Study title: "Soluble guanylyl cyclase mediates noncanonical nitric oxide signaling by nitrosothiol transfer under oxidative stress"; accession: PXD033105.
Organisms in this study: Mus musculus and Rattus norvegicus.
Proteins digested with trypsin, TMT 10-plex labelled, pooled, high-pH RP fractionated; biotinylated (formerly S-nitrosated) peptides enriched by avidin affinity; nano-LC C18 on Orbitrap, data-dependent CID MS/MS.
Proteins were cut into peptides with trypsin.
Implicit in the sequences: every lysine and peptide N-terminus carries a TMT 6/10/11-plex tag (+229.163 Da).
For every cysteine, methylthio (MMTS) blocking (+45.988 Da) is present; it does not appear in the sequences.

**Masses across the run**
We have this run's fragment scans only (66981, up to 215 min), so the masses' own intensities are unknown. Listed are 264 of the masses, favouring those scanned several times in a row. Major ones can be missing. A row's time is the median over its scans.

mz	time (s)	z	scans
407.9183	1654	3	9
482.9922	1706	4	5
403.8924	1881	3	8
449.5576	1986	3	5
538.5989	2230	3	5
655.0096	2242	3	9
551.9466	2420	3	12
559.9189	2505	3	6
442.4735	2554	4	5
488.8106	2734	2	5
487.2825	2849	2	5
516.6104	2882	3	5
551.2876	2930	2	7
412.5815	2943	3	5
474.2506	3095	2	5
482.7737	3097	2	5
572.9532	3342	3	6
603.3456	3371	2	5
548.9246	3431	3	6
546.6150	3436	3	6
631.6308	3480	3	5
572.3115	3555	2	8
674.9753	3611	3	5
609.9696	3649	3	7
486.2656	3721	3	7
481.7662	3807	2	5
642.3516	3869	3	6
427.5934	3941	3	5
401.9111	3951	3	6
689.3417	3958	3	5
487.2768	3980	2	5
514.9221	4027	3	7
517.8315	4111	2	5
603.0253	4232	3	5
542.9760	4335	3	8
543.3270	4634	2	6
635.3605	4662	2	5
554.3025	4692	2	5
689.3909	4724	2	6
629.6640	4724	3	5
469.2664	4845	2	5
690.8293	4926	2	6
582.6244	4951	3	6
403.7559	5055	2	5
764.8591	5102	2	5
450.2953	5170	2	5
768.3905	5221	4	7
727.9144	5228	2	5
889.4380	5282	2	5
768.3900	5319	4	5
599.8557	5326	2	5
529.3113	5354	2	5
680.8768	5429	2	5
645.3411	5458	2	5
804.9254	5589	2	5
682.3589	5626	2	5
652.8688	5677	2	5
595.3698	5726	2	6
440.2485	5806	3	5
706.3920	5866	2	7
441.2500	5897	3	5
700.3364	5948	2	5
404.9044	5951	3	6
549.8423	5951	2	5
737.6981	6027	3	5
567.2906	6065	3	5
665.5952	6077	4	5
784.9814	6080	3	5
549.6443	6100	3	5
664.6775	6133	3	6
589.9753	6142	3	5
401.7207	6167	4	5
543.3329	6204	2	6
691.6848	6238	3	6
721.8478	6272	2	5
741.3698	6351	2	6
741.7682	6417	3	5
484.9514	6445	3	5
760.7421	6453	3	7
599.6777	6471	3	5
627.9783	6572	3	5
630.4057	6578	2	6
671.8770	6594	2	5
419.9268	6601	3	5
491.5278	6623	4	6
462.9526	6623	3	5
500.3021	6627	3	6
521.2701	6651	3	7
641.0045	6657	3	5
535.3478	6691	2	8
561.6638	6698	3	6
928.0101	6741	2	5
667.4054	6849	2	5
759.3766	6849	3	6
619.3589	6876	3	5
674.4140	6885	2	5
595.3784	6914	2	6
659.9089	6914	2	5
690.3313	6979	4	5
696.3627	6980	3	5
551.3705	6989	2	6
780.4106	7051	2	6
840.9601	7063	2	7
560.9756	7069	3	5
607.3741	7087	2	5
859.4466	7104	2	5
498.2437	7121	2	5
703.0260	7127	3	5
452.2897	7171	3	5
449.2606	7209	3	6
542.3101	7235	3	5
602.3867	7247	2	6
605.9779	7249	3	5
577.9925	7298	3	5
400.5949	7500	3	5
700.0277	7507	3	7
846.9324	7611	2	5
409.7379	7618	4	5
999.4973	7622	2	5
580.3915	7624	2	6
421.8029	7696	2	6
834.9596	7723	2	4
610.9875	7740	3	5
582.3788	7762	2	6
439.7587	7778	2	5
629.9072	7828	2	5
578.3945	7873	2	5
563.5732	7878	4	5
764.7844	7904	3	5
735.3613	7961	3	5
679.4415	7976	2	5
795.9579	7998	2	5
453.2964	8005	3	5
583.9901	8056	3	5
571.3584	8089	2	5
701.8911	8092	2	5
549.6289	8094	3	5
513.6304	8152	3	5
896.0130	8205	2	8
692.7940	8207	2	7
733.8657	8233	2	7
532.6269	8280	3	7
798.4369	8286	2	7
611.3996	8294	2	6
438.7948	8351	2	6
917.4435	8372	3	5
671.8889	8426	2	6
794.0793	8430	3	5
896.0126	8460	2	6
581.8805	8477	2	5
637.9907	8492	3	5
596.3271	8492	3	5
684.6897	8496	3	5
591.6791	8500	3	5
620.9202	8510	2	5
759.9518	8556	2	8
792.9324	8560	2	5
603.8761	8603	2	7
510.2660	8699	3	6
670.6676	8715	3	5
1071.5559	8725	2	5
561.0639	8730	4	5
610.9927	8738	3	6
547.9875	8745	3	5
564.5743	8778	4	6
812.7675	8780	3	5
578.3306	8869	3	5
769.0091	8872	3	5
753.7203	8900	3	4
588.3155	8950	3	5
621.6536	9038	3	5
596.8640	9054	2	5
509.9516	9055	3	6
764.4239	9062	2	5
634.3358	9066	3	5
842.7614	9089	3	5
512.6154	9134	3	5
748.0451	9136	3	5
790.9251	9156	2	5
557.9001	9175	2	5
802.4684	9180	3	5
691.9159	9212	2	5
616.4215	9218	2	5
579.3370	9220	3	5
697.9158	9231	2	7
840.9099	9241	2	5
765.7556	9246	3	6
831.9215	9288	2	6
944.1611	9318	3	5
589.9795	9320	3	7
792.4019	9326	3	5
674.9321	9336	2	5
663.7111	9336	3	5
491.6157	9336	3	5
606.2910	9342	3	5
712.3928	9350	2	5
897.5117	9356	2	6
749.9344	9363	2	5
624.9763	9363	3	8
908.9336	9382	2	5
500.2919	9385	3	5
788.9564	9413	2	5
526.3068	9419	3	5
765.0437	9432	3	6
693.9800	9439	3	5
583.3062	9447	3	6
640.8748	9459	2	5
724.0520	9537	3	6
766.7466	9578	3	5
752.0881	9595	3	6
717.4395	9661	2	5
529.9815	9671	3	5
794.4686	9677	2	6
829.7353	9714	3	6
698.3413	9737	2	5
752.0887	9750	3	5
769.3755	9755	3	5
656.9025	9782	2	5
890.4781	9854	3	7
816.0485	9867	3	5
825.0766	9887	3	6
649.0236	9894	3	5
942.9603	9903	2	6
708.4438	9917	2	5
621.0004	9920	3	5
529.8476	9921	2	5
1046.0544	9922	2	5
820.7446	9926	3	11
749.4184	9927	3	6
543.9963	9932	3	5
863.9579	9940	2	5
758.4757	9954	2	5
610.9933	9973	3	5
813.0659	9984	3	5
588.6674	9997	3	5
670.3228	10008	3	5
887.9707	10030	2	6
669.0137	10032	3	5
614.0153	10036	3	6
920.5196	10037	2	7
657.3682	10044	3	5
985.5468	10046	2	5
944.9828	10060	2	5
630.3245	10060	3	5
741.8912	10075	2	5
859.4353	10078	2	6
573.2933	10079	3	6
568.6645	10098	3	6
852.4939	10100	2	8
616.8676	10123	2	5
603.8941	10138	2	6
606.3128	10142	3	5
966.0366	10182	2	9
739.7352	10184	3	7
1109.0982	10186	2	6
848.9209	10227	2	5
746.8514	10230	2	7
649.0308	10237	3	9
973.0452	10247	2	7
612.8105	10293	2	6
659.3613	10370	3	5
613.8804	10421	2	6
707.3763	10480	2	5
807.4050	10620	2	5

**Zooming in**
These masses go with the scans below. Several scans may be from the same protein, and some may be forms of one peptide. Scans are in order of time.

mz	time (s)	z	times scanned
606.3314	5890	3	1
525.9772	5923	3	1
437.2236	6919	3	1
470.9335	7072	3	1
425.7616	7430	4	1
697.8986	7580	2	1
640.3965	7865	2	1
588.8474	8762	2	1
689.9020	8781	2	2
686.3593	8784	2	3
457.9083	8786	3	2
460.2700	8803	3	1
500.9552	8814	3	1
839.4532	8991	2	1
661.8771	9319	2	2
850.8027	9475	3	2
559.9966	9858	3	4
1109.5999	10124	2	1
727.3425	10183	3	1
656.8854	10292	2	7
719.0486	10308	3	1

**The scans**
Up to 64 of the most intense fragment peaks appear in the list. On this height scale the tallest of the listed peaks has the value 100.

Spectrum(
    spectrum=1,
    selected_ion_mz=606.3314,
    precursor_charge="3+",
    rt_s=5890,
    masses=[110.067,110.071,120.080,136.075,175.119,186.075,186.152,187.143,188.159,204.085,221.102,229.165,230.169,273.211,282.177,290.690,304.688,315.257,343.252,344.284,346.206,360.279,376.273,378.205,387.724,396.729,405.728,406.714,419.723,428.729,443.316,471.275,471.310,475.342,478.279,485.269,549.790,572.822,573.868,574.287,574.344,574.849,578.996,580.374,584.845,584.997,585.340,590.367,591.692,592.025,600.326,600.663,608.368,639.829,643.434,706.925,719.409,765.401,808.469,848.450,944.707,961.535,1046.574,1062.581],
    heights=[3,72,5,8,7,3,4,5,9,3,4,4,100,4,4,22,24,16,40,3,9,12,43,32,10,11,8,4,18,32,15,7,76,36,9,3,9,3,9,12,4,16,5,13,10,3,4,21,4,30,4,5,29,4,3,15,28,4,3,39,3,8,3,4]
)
ID: LQHM(ox)TLEEDVK (99%)
Source protein: N-acylneuraminate-9-phosphatase (Nanp, Q5M969, Rattus norvegicus)
Peak identities: 376.273 (y1 +K), 475.342 (y2 +V), 590.367 (y3 +D), 719.409 (y4 +E), 848.450 (y5 +E), 961.535 (y6 +L), 1062.581 (y7 +T), 343.252 (b1 +L), 471.310 (b2 +Q), 608.368 (b3 +H), 304.688 (b3 2+), 378.205 (b4 2+ +M(ox)), 428.729 (b5 2+ +T), 485.269 (b6 2+ +L), 549.790 (b7 2+ +E), 419.723 (b5-H2O 2+), 315.257 (a1), 443.316 (a2), 580.374 (a3), 584.997 (prec-CH4SO 3+), 600.326 (prec-H2O 3+), 110.071 (immonium H), 230.169 (cleaved tag), 600.663 (prec-H2O 3+ iso1)

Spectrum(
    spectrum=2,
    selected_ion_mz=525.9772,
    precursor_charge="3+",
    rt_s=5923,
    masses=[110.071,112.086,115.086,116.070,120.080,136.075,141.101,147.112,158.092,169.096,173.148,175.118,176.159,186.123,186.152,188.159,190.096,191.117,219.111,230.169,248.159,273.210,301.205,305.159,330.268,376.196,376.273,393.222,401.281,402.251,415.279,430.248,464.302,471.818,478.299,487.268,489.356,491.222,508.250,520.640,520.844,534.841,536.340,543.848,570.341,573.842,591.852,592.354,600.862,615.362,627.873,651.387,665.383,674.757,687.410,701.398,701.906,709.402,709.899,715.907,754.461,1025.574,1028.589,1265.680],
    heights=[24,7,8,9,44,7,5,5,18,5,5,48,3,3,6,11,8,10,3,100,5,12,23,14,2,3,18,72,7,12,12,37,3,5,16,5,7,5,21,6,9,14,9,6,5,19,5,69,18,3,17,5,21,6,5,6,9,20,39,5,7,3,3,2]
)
ID: AEPAKIDAFR (99%)
Source protein: Phosphoglycerate kinase 1 (Pgk1, P16617, Rattus norvegicus)
Peak identities: 175.118 (y1 +R), 393.222 (y3 +AF), 508.250 (y4 +D), 573.842 (y8 2+), 301.205 (b1 +A), 430.248 (b2 +E), 478.299 (b5 2+ +PAK), 534.841 (b6 2+ +I), 592.354 (b7 2+ +D), 627.873 (b8 2+ +A), 158.092 (y1-NH3), 305.159 (y2-NH3), 376.196 (y3-NH3), 491.222 (y4-NH3), 273.210 (a1), 402.251 (a2), 141.101 (internal-PA-CO), 169.096 (internal-PA), 191.117 (internal-AF-CO), 219.111 (internal-AF), 754.461 (internal-PAKID), 112.086 (immonium R-NH3), 120.080 (immonium F), 230.169 (cleaved tag)

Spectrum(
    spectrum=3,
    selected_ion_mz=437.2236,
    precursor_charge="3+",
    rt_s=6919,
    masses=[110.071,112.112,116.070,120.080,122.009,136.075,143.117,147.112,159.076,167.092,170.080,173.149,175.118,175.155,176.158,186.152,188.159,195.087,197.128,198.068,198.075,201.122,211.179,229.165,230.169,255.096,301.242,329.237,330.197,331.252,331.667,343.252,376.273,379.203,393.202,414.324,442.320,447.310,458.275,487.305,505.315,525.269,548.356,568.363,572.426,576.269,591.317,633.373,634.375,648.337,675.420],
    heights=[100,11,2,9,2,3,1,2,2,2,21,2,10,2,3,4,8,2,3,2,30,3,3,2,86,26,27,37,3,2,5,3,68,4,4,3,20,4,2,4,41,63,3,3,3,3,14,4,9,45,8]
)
ID: VICGHCK (99%)
Source protein: Type 1 phosphatidylinositol 4,5-bisphosphate 4-phosphatase (Pip4p1, Q5PPM8, Rattus norvegicus)
Peak identities: 376.273 (y1 +K), 525.269 (y2 +C), 331.667 (y3 2+ +H), 329.237 (b1 +V), 442.320 (b2 +I), 591.317 (b3 +C), 648.337 (b4 +G), 393.202 (b5 2+ +H), 301.242 (a1), 414.324 (a2), 167.092 (internal-GH-CO), 195.087 (internal-GH), 110.071 (immonium H), 230.169 (cleaved tag)

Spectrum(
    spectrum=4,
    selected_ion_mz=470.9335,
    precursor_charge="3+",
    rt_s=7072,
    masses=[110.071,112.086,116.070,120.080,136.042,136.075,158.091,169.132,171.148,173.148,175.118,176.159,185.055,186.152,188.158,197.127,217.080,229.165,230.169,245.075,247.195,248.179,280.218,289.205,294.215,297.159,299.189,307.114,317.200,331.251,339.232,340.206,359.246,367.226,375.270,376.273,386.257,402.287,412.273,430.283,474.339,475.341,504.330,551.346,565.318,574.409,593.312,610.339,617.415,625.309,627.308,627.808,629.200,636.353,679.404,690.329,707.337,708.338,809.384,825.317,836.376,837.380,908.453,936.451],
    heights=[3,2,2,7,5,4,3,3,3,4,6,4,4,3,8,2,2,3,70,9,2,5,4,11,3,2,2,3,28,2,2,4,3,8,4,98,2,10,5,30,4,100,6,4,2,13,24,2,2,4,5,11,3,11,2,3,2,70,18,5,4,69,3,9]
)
ID: SLM(diox)DEVVK (90%)
Source protein: Phosphoglycerate kinase 1 (Pgk1, P16617, Rattus norvegicus)
Peak identities: 376.273 (y1 +K), 475.341 (y2 +V), 574.409 (y3 +V), 317.200 (b1 +S), 430.283 (b2 +L), 593.312 (b3 +M(diox)), 708.338 (b4 +D), 837.380 (b5 +E), 936.451 (b6 +V), 359.246 (y1-NH3), 412.273 (b2-H2O), 690.329 (b4-H2O), 289.205 (a1), 402.287 (a2), 565.318 (a3), 809.384 (a5), 908.453 (a6), 217.080 (internal-DE-CO), 245.075 (internal-DE), 230.169 (cleaved tag)

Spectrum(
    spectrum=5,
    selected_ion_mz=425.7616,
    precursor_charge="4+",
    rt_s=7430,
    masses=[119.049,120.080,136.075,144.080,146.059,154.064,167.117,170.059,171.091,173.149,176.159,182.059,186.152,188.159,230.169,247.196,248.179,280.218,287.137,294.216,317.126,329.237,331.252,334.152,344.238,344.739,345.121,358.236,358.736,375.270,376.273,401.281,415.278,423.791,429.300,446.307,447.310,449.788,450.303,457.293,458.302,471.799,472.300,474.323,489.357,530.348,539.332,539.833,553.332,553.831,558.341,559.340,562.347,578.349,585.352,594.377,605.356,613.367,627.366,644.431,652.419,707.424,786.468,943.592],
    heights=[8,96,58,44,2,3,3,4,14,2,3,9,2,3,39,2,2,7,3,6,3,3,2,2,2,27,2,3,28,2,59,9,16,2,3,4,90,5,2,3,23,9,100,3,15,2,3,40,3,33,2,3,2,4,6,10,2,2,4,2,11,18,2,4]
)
ID: KELNYFAK (99%)
Source protein: Phosphoglycerate kinase 1 (Pgk1, P16617, Rattus norvegicus)
Peak identities: 376.273 (y1 +K), 447.310 (y2 +A), 594.377 (y3 +F), 294.216 (b1 2+ +K), 358.736 (b2 2+ +E), 415.278 (b3 2+ +L), 943.592 (b4 +N), 472.300 (b4 2+), 553.831 (b5 2+ +Y), 627.366 (b6 2+ +F), 429.300 (y2-H2O), 120.080 (immonium F), 136.075 (immonium Y), 230.169 (cleaved tag)

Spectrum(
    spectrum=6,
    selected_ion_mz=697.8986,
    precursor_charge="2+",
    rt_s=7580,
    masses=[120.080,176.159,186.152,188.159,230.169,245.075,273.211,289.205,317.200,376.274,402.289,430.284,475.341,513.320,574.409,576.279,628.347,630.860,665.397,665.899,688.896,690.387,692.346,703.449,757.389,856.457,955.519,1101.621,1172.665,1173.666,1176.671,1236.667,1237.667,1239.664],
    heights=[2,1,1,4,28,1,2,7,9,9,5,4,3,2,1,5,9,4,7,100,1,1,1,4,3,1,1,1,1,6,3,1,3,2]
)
Relative to scan 4, the neutral mass is about 16.00 Da lighter. The peaks in common include that scan's b1, b2, y1, y2 and y3. Shifted by that mass: that scan's b4 to 692.346.
ID: SLM(ox)DEVVK (99%)
Source protein: Phosphoglycerate kinase 1 (Pgk1, P16617, Rattus norvegicus)
Peak identities: 376.274 (y1 +K), 475.341 (y2 +V), 574.409 (y3 +V), 703.449 (y4 +E), 317.200 (b1 +S), 430.284 (b2 +L), 692.346 (b4 +M(ox)D), 513.320 (b3-CH4SO), 628.347 (b4-CH4SO), 757.389 (b5-CH4SO), 856.457 (b6-CH4SO), 955.519 (b7-CH4SO), 289.205 (a1), 402.289 (a2), 665.899 (prec-CH4SO 2+), 688.896 (prec-H2O 2+), 230.169 (cleaved tag)

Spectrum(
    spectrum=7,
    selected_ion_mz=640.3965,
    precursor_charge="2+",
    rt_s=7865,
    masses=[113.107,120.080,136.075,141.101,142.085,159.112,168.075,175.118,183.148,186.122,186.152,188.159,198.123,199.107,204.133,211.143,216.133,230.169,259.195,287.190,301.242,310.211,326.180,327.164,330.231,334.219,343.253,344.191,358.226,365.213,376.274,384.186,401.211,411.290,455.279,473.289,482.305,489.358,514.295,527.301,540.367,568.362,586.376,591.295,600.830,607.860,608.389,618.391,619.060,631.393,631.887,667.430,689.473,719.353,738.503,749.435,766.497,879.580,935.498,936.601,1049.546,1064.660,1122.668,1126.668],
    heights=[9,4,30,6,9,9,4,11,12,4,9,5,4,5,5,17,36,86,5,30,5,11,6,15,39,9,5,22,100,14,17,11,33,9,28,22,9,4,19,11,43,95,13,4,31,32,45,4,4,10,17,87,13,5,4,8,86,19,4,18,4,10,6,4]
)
ID: no reliable match

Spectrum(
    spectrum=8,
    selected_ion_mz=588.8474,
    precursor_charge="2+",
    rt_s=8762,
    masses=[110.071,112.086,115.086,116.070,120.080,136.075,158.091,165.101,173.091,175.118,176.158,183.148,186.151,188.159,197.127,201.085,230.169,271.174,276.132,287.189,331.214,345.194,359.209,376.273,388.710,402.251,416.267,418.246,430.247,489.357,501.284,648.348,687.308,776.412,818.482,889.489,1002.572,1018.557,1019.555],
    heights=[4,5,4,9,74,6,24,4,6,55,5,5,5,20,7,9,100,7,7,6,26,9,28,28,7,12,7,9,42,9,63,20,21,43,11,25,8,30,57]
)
ID: EAAFQLLR (99%)
Source protein: Type 2 lactosamine alpha-2,3-sialyltransferase (St3gal6, P61943, Rattus norvegicus)
Peak identities: 175.118 (y1 +R), 818.482 (y7), 359.209 (b1 +E), 430.247 (b2 +A), 501.284 (b3 +A), 648.348 (b4 +F), 776.412 (b5 +Q), 889.489 (b6 +L), 1002.572 (b7 +L), 158.091 (y1-NH3), 271.174 (y2-NH3), 331.214 (a1), 402.251 (a2), 276.132 (internal-FQ), 112.086 (immonium R-NH3), 120.080 (immonium F), 230.169 (cleaved tag)

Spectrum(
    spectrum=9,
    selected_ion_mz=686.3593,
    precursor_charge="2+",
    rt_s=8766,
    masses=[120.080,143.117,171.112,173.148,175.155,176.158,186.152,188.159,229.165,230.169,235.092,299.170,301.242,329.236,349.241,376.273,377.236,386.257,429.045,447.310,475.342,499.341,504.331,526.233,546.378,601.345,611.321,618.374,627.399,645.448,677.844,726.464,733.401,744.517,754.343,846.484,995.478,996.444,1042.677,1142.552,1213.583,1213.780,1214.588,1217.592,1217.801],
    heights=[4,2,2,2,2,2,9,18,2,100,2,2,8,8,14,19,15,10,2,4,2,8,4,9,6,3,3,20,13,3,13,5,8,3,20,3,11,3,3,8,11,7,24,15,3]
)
ID: FCLDNGAK (99%)
Source protein: Phosphoglycerate kinase 1 (Pgk1, P16617, Rattus norvegicus)
Peak identities: 376.273 (y1 +K), 447.310 (y2 +A), 504.331 (y3 +G), 618.374 (y4 +N), 733.401 (y5 +D), 846.484 (y6 +L), 995.478 (y7 +C), 377.236 (b1 +F), 526.233 (b2 +C), 754.343 (b4 +LD), 996.444 (b7 +NGA), 601.345 (y4-NH3), 349.241 (a1), 611.321 (a3), 677.844 (prec-NH3 2+), 120.080 (immonium F), 230.169 (cleaved tag)
Another precursor seems to contribute: VGLQVVAVK (2+, m/z 685.96): 386.257 (b2), 475.342 (y2), 499.341 (b3), 546.378 (y3), 627.399 (b4), 645.448 (y4), 726.464 (b5), 744.517 (y5), 1042.677 (y8)

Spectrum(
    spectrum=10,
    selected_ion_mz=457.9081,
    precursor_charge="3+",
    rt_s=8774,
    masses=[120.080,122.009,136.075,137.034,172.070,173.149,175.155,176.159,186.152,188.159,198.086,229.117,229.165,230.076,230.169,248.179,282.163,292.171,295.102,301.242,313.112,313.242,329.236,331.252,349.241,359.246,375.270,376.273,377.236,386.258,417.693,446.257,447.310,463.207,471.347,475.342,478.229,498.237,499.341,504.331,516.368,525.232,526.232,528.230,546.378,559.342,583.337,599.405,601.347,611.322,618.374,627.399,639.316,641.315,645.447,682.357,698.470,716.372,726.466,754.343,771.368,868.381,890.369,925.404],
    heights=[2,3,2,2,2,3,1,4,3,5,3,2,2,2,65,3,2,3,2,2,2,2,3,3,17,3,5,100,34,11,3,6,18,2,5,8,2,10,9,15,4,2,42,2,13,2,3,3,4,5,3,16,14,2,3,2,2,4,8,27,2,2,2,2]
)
Same neutral mass as scan 9, in a different charge state and at about the same time. Recurring here: scan 9's b1, b2, b4, y1, y2, y3 and y4.
ID: FCLDNGAK (99%)
Source protein: Phosphoglycerate kinase 1 (Pgk1, P16617, Rattus norvegicus)
Peak identities: 376.273 (y1 +K), 447.310 (y2 +A), 504.331 (y3 +G), 618.374 (y4 +N), 377.236 (b1 +F), 526.232 (b2 +C), 639.316 (b3 +L), 754.343 (b4 +D), 868.381 (b5 +N), 925.404 (b6 +G), 359.246 (y1-NH3), 601.347 (y4-NH3), 716.372 (y5-NH3), 349.241 (a1), 611.322 (a3), 172.070 (internal-NG), 229.117 (internal-LD), 230.076 (internal-DN), 120.080 (immonium F), 230.169 (cleaved tag)

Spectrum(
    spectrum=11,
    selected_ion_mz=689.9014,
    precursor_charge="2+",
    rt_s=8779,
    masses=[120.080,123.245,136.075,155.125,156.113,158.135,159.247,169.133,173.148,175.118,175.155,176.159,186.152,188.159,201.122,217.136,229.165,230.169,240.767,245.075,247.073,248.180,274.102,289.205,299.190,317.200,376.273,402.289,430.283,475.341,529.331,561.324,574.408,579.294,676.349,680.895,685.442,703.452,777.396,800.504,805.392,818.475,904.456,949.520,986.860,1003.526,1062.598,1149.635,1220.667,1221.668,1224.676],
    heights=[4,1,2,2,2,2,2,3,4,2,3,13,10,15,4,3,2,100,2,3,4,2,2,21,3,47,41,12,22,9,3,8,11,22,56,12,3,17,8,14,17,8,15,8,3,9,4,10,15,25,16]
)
Against scan 6, the neutral mass is about 15.99 Da lighter. Recurring here: that scan's b1, b2, y1, y2, y3 and y4. Shifted by that mass: scan 6's b4 to 676.349.
ID: SLMDEVVK (99%)
Source protein: Phosphoglycerate kinase 1 (Pgk1, P16617, Rattus norvegicus)
Peak identities: 376.273 (y1 +K), 475.341 (y2 +V), 574.408 (y3 +V), 703.452 (y4 +E), 818.475 (y5 +D), 949.520 (y6 +M), 1062.598 (y7 +L), 317.200 (b1 +S), 430.283 (b2 +L), 561.324 (b3 +M), 676.349 (b4 +D), 805.392 (b5 +E), 904.456 (b6 +V), 1003.526 (b7 +V), 685.442 (y4-H2O), 289.205 (a1), 402.289 (a2), 777.396 (a5), 680.895 (prec-H2O 2+), 245.075 (internal-DE), 247.073 (internal-MD), 230.169 (cleaved tag)

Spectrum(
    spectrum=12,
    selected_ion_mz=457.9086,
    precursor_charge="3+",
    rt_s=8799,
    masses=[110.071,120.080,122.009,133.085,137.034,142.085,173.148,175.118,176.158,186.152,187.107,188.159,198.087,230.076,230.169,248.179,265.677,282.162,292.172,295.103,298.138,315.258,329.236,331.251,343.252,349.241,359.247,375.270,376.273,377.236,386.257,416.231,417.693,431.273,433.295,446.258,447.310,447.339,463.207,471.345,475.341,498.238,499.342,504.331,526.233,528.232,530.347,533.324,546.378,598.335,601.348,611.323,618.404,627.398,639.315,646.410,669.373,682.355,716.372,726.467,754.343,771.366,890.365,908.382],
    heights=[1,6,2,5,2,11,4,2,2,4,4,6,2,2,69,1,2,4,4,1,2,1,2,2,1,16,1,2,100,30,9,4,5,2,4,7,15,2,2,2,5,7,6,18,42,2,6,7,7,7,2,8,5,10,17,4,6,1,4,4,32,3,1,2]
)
Same neutral mass as scan 9, at another charge. The peaks in common include that scan's b1, b2, b4, y1, y2 and y3.
ID: FCLDNGAK (99%)
Source protein: Phosphoglycerate kinase 1 (Pgk1, P16617, Rattus norvegicus)
Peak identities: 376.273 (y1 +K), 447.310 (y2 +A), 504.331 (y3 +G), 377.236 (b1 +F), 526.233 (b2 +C), 639.315 (b3 +L), 754.343 (b4 +D), 359.247 (y1-NH3), 601.348 (y4-NH3), 716.372 (y5-NH3), 908.382 (b6-NH3), 349.241 (a1), 611.323 (a3), 230.076 (internal-DN), 120.080 (immonium F), 230.169 (cleaved tag)

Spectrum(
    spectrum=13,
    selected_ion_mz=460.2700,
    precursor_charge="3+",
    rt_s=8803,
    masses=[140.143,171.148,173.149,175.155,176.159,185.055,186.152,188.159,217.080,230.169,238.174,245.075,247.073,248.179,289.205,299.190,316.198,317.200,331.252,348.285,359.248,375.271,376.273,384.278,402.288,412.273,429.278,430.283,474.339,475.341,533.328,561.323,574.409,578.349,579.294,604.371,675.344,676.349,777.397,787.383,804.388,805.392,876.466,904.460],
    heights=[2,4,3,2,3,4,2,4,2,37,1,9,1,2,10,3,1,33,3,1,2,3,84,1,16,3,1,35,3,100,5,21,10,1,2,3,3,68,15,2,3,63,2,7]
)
Same neutral mass as scan 11, at another charge and at about the same time. The peaks in common include scan 11's b2, b3, b4, b5, b6, y1, y2 and y3.
ID: SLMDEVVK (99%)
Source protein: Phosphoglycerate kinase 1 (Pgk1, P16617, Rattus norvegicus)
Peak identities: 376.273 (y1 +K), 475.341 (y2 +V), 238.174 (y2 2+), 574.409 (y3 +V), 317.200 (b1 +S), 430.283 (b2 +L), 561.323 (b3 +M), 676.349 (b4 +D), 805.392 (b5 +E), 904.460 (b6 +V), 359.248 (y1-NH3), 412.273 (b2-H2O), 787.383 (b5-H2O), 289.205 (a1), 402.288 (a2), 533.328 (a3), 777.397 (a5), 876.466 (a6), 217.080 (internal-DE-CO), 245.075 (internal-DE), 247.073 (internal-MD), 230.169 (cleaved tag)

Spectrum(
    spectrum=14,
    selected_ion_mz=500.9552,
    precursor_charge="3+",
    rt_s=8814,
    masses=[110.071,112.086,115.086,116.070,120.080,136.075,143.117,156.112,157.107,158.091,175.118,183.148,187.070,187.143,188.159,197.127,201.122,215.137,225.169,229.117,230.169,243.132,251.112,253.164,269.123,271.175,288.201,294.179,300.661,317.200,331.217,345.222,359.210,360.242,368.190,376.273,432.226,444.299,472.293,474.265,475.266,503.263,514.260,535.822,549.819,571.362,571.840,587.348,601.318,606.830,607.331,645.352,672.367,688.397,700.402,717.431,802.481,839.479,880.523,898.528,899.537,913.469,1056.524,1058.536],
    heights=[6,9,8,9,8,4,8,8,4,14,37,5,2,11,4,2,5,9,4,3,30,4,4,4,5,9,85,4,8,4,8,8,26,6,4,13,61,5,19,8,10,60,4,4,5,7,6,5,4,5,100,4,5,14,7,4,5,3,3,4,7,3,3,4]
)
ID: ELVERLEDLR (99%)
Source protein: Calcium uniporter protein (Mcu, A6K3V1, Rattus norvegicus)
Peak identities: 175.118 (y1 +R), 288.201 (y2 +L), 645.352 (y5 +LED), 359.210 (b1 +E), 472.293 (b2 +L), 571.362 (b3 +V), 700.402 (b4 +E), 549.819 (b7 2+ +RLE), 607.331 (b8 2+ +D), 157.107 (y1-H2O), 158.091 (y1-NH3), 271.175 (y2-NH3), 514.260 (y4-H2O), 913.469 (y7-NH3), 839.479 (b5-NH3), 331.217 (a1), 444.299 (a2), 201.122 (internal-VE-CO), 215.137 (internal-LE-CO), 229.117 (internal-VE), 243.132 (internal-LE), 112.086 (immonium R-NH3), 230.169 (cleaved tag)

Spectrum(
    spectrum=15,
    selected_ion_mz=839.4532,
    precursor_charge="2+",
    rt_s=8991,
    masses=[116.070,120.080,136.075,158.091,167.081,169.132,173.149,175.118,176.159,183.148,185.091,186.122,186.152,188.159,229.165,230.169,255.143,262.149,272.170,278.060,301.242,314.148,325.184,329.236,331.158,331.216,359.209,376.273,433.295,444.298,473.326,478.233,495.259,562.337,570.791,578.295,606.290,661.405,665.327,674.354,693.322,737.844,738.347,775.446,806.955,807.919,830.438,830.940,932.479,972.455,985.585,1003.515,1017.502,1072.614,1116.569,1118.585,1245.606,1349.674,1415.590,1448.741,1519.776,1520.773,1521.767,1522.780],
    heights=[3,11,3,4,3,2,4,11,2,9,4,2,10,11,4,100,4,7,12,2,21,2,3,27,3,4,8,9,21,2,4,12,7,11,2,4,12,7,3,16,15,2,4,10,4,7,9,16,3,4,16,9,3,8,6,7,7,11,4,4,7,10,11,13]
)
ID: VCQSPINVEGK (99%)
Source protein: Type 1 phosphatidylinositol 4,5-bisphosphate 4-phosphatase (Pip4p1, Q5PPM8, Rattus norvegicus)
Peak identities: 376.273 (y1 +K), 433.295 (y2 +G), 562.337 (y3 +E), 661.405 (y4 +V), 775.446 (y5 +N), 985.585 (y7 +PI), 1072.614 (y8 +S), 1349.674 (y10 +CQ), 329.236 (b1 +V), 478.233 (b2 +C), 606.290 (b3 +Q), 693.322 (b4 +S), 1017.502 (b7 +PIN), 1116.569 (b8 +V), 1245.606 (b9 +E), 301.242 (a1), 578.295 (a3), 665.327 (a4), 830.940 (prec-NH3 2+), 325.184 (internal-PIN), 230.169 (cleaved tag)

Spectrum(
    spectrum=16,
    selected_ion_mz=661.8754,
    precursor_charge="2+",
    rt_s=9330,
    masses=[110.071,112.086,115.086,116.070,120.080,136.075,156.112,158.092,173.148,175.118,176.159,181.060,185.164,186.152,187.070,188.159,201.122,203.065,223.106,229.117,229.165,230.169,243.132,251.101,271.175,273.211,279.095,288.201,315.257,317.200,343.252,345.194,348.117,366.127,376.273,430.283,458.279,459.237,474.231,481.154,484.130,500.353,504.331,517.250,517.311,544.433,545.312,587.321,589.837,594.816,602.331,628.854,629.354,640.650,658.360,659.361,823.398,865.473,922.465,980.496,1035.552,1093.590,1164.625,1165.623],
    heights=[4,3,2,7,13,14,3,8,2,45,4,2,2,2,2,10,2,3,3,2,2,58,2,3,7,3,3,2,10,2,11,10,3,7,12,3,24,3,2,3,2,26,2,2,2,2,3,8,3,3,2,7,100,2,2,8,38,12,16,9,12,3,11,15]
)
ID: IDSYDVIIR (99%)
Source protein: Type 2 lactosamine alpha-2,3-sialyltransferase (St3gal6, P61943, Rattus norvegicus)
Peak identities: 175.118 (y1 +R), 288.201 (y2 +I), 500.353 (y4 +VI), 865.473 (y7 +SYD), 980.496 (y8 +D), 343.252 (b1 +I), 458.279 (b2 +D), 545.312 (b3 +S), 823.398 (b5 +YD), 922.465 (b6 +V), 1035.552 (b7 +I), 158.092 (y1-NH3), 271.175 (y2-NH3), 315.257 (a1), 430.283 (a2), 517.311 (a3), 203.065 (internal-DS), 223.106 (internal-SY-CO), 251.101 (internal-SY), 279.095 (internal-YD), 348.117 (internal-DSY-H2O), 366.127 (internal-DSY), 481.154 (internal-DSYD), 112.086 (immonium R-NH3), 136.075 (immonium Y), 230.169 (cleaved tag)

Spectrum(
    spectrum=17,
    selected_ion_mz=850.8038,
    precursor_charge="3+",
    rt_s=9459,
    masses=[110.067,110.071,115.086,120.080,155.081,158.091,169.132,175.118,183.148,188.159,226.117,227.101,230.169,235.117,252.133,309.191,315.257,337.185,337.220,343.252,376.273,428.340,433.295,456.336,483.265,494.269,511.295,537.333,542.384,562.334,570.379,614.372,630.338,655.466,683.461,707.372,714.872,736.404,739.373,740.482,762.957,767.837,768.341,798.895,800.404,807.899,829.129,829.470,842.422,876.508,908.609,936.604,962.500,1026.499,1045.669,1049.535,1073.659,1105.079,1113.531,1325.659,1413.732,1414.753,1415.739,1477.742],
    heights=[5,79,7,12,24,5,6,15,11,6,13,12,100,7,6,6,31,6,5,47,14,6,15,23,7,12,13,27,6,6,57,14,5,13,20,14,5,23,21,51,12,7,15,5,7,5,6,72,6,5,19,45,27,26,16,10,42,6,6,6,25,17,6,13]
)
ID: IINLGPVHPGPLSPEPQPM(ox)GVR (99%)
Source protein: Type 1 phosphatidylinositol 4,5-bisphosphate 4-phosphatase (Pip4p1, Q5PPM8, Rattus norvegicus)
Peak identities: 175.118 (y1 +R), 800.404 (y7), 1026.499 (y9 +PE), 1113.531 (y10 +S), 1477.742 (y14), 739.373 (y14 2+), 807.899 (y15 2+ +H), 343.252 (b1 +I), 456.336 (b2 +I), 570.379 (b3 +N), 683.461 (b4 +L), 740.482 (b5 +G), 936.604 (b7 +PV), 1073.659 (b8 +H), 537.333 (b8 2+), 614.372 (b10 2+ +PG), 762.957 (b13 2+ +PLS), 158.091 (y1-NH3), 511.295 (y5-CH4SO), 736.404 (y7-CH4SO), 962.500 (y9-CH4SO), 1049.535 (y10-CH4SO), 1413.732 (y14-CH4SO), 707.372 (y14-CH4SO 2+), 798.895 (y15-H2O 2+), 315.257 (a1), 428.340 (a2), 542.384 (a3), 655.466 (a4), 908.609 (a7), 1045.669 (a8), 829.470 (prec-CH4SO 3+), 155.081 (internal-GP), 226.117 (internal-PQ), 227.101 (internal-PE), 235.117 (internal-HP), 252.133 (internal-PGP), 110.071 (immonium H), 230.169 (cleaved tag)

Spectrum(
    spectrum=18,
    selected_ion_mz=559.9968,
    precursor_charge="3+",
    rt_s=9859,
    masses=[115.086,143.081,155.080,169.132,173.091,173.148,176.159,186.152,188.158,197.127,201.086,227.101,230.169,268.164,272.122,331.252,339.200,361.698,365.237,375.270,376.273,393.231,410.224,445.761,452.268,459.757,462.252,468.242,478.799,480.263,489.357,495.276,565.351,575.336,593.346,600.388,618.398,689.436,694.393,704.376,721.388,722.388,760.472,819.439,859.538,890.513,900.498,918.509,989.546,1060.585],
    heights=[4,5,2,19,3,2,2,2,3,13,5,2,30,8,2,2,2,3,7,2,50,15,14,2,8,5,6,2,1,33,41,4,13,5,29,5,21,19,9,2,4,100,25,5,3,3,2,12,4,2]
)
ID: YSLEPVAAELK (99%)
Source protein: Phosphoglycerate kinase 1 (Pgk1, P16617, Rattus norvegicus)
Peak identities: 376.273 (y1 +K), 489.357 (y2 +L), 618.398 (y3 +E), 689.436 (y4 +A), 760.472 (y5 +A), 859.538 (y6 +V), 478.799 (y7 2+ +P), 393.231 (b1 +Y), 480.263 (b2 +S), 593.346 (b3 +L), 722.388 (b4 +E), 819.439 (b5 +P), 918.509 (b6 +V), 989.546 (b7 +A), 1060.585 (b8 +A), 600.388 (y3-H2O), 462.252 (b2-H2O), 575.336 (b3-H2O), 704.376 (b4-H2O), 900.498 (b6-H2O), 365.237 (a1), 452.268 (a2), 565.351 (a3), 694.393 (a4), 890.513 (a6), 115.086 (internal-AA-CO), 143.081 (internal-AA), 169.132 (internal-PV-CO), 173.091 (internal-AE-CO), 197.127 (internal-PV), 201.086 (internal-AE), 227.101 (internal-EP), 268.164 (internal-PVA), 272.122 (internal-AAE), 339.200 (internal-PVAA), 468.242 (internal-PVAAE), 230.169 (cleaved tag)

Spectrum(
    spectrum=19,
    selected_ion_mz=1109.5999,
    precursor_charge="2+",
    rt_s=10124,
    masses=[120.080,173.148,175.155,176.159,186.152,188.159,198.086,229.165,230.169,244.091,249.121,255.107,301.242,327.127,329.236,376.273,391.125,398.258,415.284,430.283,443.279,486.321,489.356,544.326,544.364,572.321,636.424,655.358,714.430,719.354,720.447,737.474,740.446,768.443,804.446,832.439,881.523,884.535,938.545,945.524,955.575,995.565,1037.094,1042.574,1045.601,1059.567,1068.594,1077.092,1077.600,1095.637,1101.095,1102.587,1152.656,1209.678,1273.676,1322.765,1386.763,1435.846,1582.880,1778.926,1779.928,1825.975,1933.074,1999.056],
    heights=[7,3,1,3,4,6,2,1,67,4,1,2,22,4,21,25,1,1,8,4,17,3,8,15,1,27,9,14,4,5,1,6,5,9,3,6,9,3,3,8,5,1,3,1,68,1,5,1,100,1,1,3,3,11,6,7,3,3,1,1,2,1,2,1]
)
ID: VNEM(ox)IIGGGM(ox)AFTFLK (99%)
Source protein: Phosphoglycerate kinase 1 (Pgk1, P16617, Rattus norvegicus)
Peak identities: 376.273 (y1 +K), 489.356 (y2 +L), 636.424 (y3 +F), 737.474 (y4 +T), 884.535 (y5 +F), 955.575 (y6 +A), 1273.676 (y10), 1386.763 (y11 +I), 329.236 (b1 +V), 443.279 (b2 +N), 572.321 (b3 +E), 719.354 (b4 +M(ox)), 832.439 (b5 +I), 945.524 (b6 +I), 1059.567 (b8 +GG), 720.447 (y4-NH3), 938.545 (y6-NH3), 1095.637 (y8-CH4SO), 1152.656 (y9-CH4SO), 1209.678 (y10-CH4SO), 1322.765 (y11-CH4SO), 1435.846 (y12-CH4SO), 1582.880 (y13-CH4SO), 655.358 (b4-CH4SO), 768.443 (b5-CH4SO), 881.523 (b6-CH4SO), 995.565 (b8-CH4SO), 1778.926 (b15-CH4SO), 301.242 (a1), 415.284 (a2), 544.326 (a3), 804.446 (a5), 1077.600 (prec-CH4SO 2+), 1101.095 (prec-NH3 2+), 391.125 (internal-NEM(ox)), 120.080 (immonium F), 230.169 (cleaved tag), 1779.928 (b15-CH4SO iso1)

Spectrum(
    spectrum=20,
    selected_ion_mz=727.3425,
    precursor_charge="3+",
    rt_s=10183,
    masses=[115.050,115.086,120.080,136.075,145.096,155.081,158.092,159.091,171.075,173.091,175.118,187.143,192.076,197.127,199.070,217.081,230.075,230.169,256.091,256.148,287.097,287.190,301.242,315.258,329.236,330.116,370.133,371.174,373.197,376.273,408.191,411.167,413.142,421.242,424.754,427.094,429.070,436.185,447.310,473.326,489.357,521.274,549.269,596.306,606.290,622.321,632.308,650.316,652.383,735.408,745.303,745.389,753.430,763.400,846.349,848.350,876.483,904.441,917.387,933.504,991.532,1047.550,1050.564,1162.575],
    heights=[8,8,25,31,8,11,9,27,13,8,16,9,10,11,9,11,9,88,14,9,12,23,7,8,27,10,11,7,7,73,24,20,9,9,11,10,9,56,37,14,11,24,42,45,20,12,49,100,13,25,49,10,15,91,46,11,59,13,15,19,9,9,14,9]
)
ID: GCITIIGGGDTATCCAK (90%)
Source protein: Phosphoglycerate kinase 1 (Pgk1, P16617, Rattus norvegicus)
Peak identities: 376.273 (y1 +K), 447.310 (y2 +A), 596.306 (y3 +C), 745.303 (y4 +C), 846.349 (y5 +T), 917.387 (y6 +A), 287.190 (b1 +G), 436.185 (b2 +C), 549.269 (b3 +I), 650.316 (b4 +T), 763.400 (b5 +I), 876.483 (b6 +I), 933.504 (b7 +G), 1047.550 (b9 +GG), 1162.575 (b10 +D), 632.308 (b4-H2O), 745.389 (b5-H2O), 408.191 (a2), 521.274 (a3), 622.321 (a4), 735.408 (a5), 115.050 (internal-GG), 145.096 (internal-TA-CO), 155.081 (internal-TA-H2O), 173.091 (internal-TA), 199.070 (internal-DT-H2O), 217.081 (internal-DT), 230.075 (internal-GGD), 287.097 (internal-GGGD), 230.169 (cleaved tag)

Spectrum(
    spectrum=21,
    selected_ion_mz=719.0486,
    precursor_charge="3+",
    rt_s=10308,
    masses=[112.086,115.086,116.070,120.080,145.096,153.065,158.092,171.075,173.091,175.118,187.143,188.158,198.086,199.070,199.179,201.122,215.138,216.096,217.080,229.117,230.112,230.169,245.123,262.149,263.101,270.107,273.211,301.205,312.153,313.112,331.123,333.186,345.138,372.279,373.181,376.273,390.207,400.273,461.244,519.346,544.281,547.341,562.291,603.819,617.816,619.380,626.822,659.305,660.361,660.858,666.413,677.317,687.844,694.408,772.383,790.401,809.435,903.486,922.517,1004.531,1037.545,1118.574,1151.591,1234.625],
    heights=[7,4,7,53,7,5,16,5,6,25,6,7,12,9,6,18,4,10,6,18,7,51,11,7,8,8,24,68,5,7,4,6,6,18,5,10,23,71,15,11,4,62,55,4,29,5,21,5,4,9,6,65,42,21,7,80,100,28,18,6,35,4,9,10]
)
ID: AVFFDLDNTLIDTAGASR (90%)
Source protein: N-acylneuraminate-9-phosphatase (Nanp, Q5M969, Rattus norvegicus)
Peak identities: 175.118 (y1 +R), 262.149 (y2 +S), 333.186 (y3 +A), 390.207 (y4 +G), 461.244 (y5 +A), 562.291 (y6 +T), 677.317 (y7 +D), 790.401 (y8 +I), 903.486 (y9 +L), 1004.531 (y10 +T), 1118.574 (y11 +N), 301.205 (b1 +A), 400.273 (b2 +V), 547.341 (b3 +F), 694.408 (b4 +F), 809.435 (b5 +D), 922.517 (b6 +L), 1037.545 (b7 +D), 1151.591 (b8 +N), 158.092 (y1-NH3), 245.123 (y2-NH3), 373.181 (y4-NH3), 544.281 (y6-H2O), 659.305 (y7-H2O), 772.383 (y8-H2O), 1234.625 (b9-H2O), 273.211 (a1), 372.279 (a2), 519.346 (a3), 666.413 (a4), 145.096 (internal-TA-CO), 173.091 (internal-TA), 187.143 (internal-TL-CO), 198.086 (internal-NT-H2O), 199.070 (internal-DT-H2O), 201.122 (internal-DL-CO), 215.138 (internal-TL), 216.096 (internal-NT), 217.080 (internal-DT), 229.117 (internal-DL), 230.112 (internal-TAG), 263.101 (internal-FD), 313.112 (internal-DNT-H2O), 331.123 (internal-DNT), 345.138 (internal-DTAG), 112.086 (immonium R-NH3), 120.080 (immonium F), 230.169 (cleaved tag)

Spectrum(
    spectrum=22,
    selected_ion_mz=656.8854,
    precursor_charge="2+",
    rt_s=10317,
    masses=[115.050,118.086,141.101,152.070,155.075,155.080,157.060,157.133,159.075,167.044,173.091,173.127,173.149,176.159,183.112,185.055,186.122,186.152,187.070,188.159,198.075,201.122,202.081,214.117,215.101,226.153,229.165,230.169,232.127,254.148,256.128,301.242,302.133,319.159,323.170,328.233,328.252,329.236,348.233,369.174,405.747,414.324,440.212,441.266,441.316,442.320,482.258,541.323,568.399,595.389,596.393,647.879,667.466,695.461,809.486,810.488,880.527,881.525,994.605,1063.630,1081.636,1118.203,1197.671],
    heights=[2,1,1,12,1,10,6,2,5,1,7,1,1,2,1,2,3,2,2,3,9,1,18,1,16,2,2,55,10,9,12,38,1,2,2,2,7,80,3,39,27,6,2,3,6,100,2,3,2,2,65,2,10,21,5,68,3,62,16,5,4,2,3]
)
ID: VLPGVDALSNV (99%)
Source protein: Phosphoglycerate kinase 1 (Pgk1, P16617, Rattus norvegicus)
Peak identities: 118.086 (y1 +V), 232.127 (y2 +N), 319.159 (y3 +S), 329.236 (b1 +V), 442.320 (b2 +L), 596.393 (b4 +PG), 695.461 (b5 +V), 810.488 (b6 +D), 881.525 (b7 +A), 994.605 (b8 +L), 1081.636 (b9 +S), 214.117 (y2-H2O), 215.101 (y2-NH3), 302.133 (y3-NH3), 1063.630 (b9-H2O), 301.242 (a1), 414.324 (a2), 568.399 (a4), 667.466 (a5), 647.879 (prec-H2O 2+), 155.080 (internal-PG), 159.075 (internal-DA-CO), 173.127 (internal-LS-CO), 183.112 (internal-LS-H2O), 187.070 (internal-DA), 201.122 (internal-LS), 202.081 (internal-SN), 254.148 (internal-PGV), 369.174 (internal-PGVD), 440.212 (internal-PGVDA), 230.169 (cleaved tag)

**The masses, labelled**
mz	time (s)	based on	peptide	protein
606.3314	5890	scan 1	LQHM(ox)TLEEDVK	Nanp
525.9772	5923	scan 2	AEPAKIDAFR	Pgk1
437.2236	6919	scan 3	VICGHCK	Pip4p1
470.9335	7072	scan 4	SLM(diox)DEVVK	Pgk1
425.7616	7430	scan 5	KELNYFAK	Pgk1
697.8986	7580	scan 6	SLM(ox)DEVVK	Pgk1
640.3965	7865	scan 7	unknown	-
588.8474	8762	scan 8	EAAFQLLR	St3gal6
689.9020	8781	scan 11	SLMDEVVK	Pgk1
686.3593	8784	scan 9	FCLDNGAK	Pgk1
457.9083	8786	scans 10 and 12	FCLDNGAK	Pgk1
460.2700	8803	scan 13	SLMDEVVK	Pgk1
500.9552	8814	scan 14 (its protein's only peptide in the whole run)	ELVERLEDLR	Mcu (rests on one peptide)
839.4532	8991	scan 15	VCQSPINVEGK	Pip4p1
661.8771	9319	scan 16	IDSYDVIIR	St3gal6
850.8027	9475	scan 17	IINLGPVHPGPLSPEPQPM(ox)GVR	Pip4p1
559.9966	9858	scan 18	YSLEPVAAELK	Pgk1
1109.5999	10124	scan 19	VNEM(ox)IIGGGM(ox)AFTFLK	Pgk1
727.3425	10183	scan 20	GCITIIGGGDTATCCAK	Pgk1
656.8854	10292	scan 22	VLPGVDALSNV	Pgk1
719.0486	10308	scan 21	AVFFDLDNTLIDTAGASR	Nanp

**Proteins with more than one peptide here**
- Scans 1 and 21: 2 peptides of N-acylneuraminate-9-phosphatase (Nanp, Q5M969, Rattus norvegicus). These scans cover residues 8-25 and 105-115 of its 248 residues.
- Scans 2, 4, 5, 6, 9, 10, 11, 12, 13, 18, 19, 20 and 22: 8 peptides of Phosphoglycerate kinase 1 (Pgk1, P16617, Rattus norvegicus). These scans cover residues 49-56, 76-86, 142-151, 192-199, 231-246, 354-361, 366-382 and 407-417 of its 417 residues.
- Scans 3, 15 and 17: 3 peptides of Type 1 phosphatidylinositol 4,5-bisphosphate 4-phosphatase (Pip4p1, Q5PPM8, Rattus norvegicus). These scans cover residues 93-103 and 157-185 of its 284 residues.
- Scans 8 and 16: 2 peptides of Type 2 lactosamine alpha-2,3-sialyltransferase (St3gal6, P61943, Rattus norvegicus). These scans cover residues 136-144 and 236-243 of its 331 residues.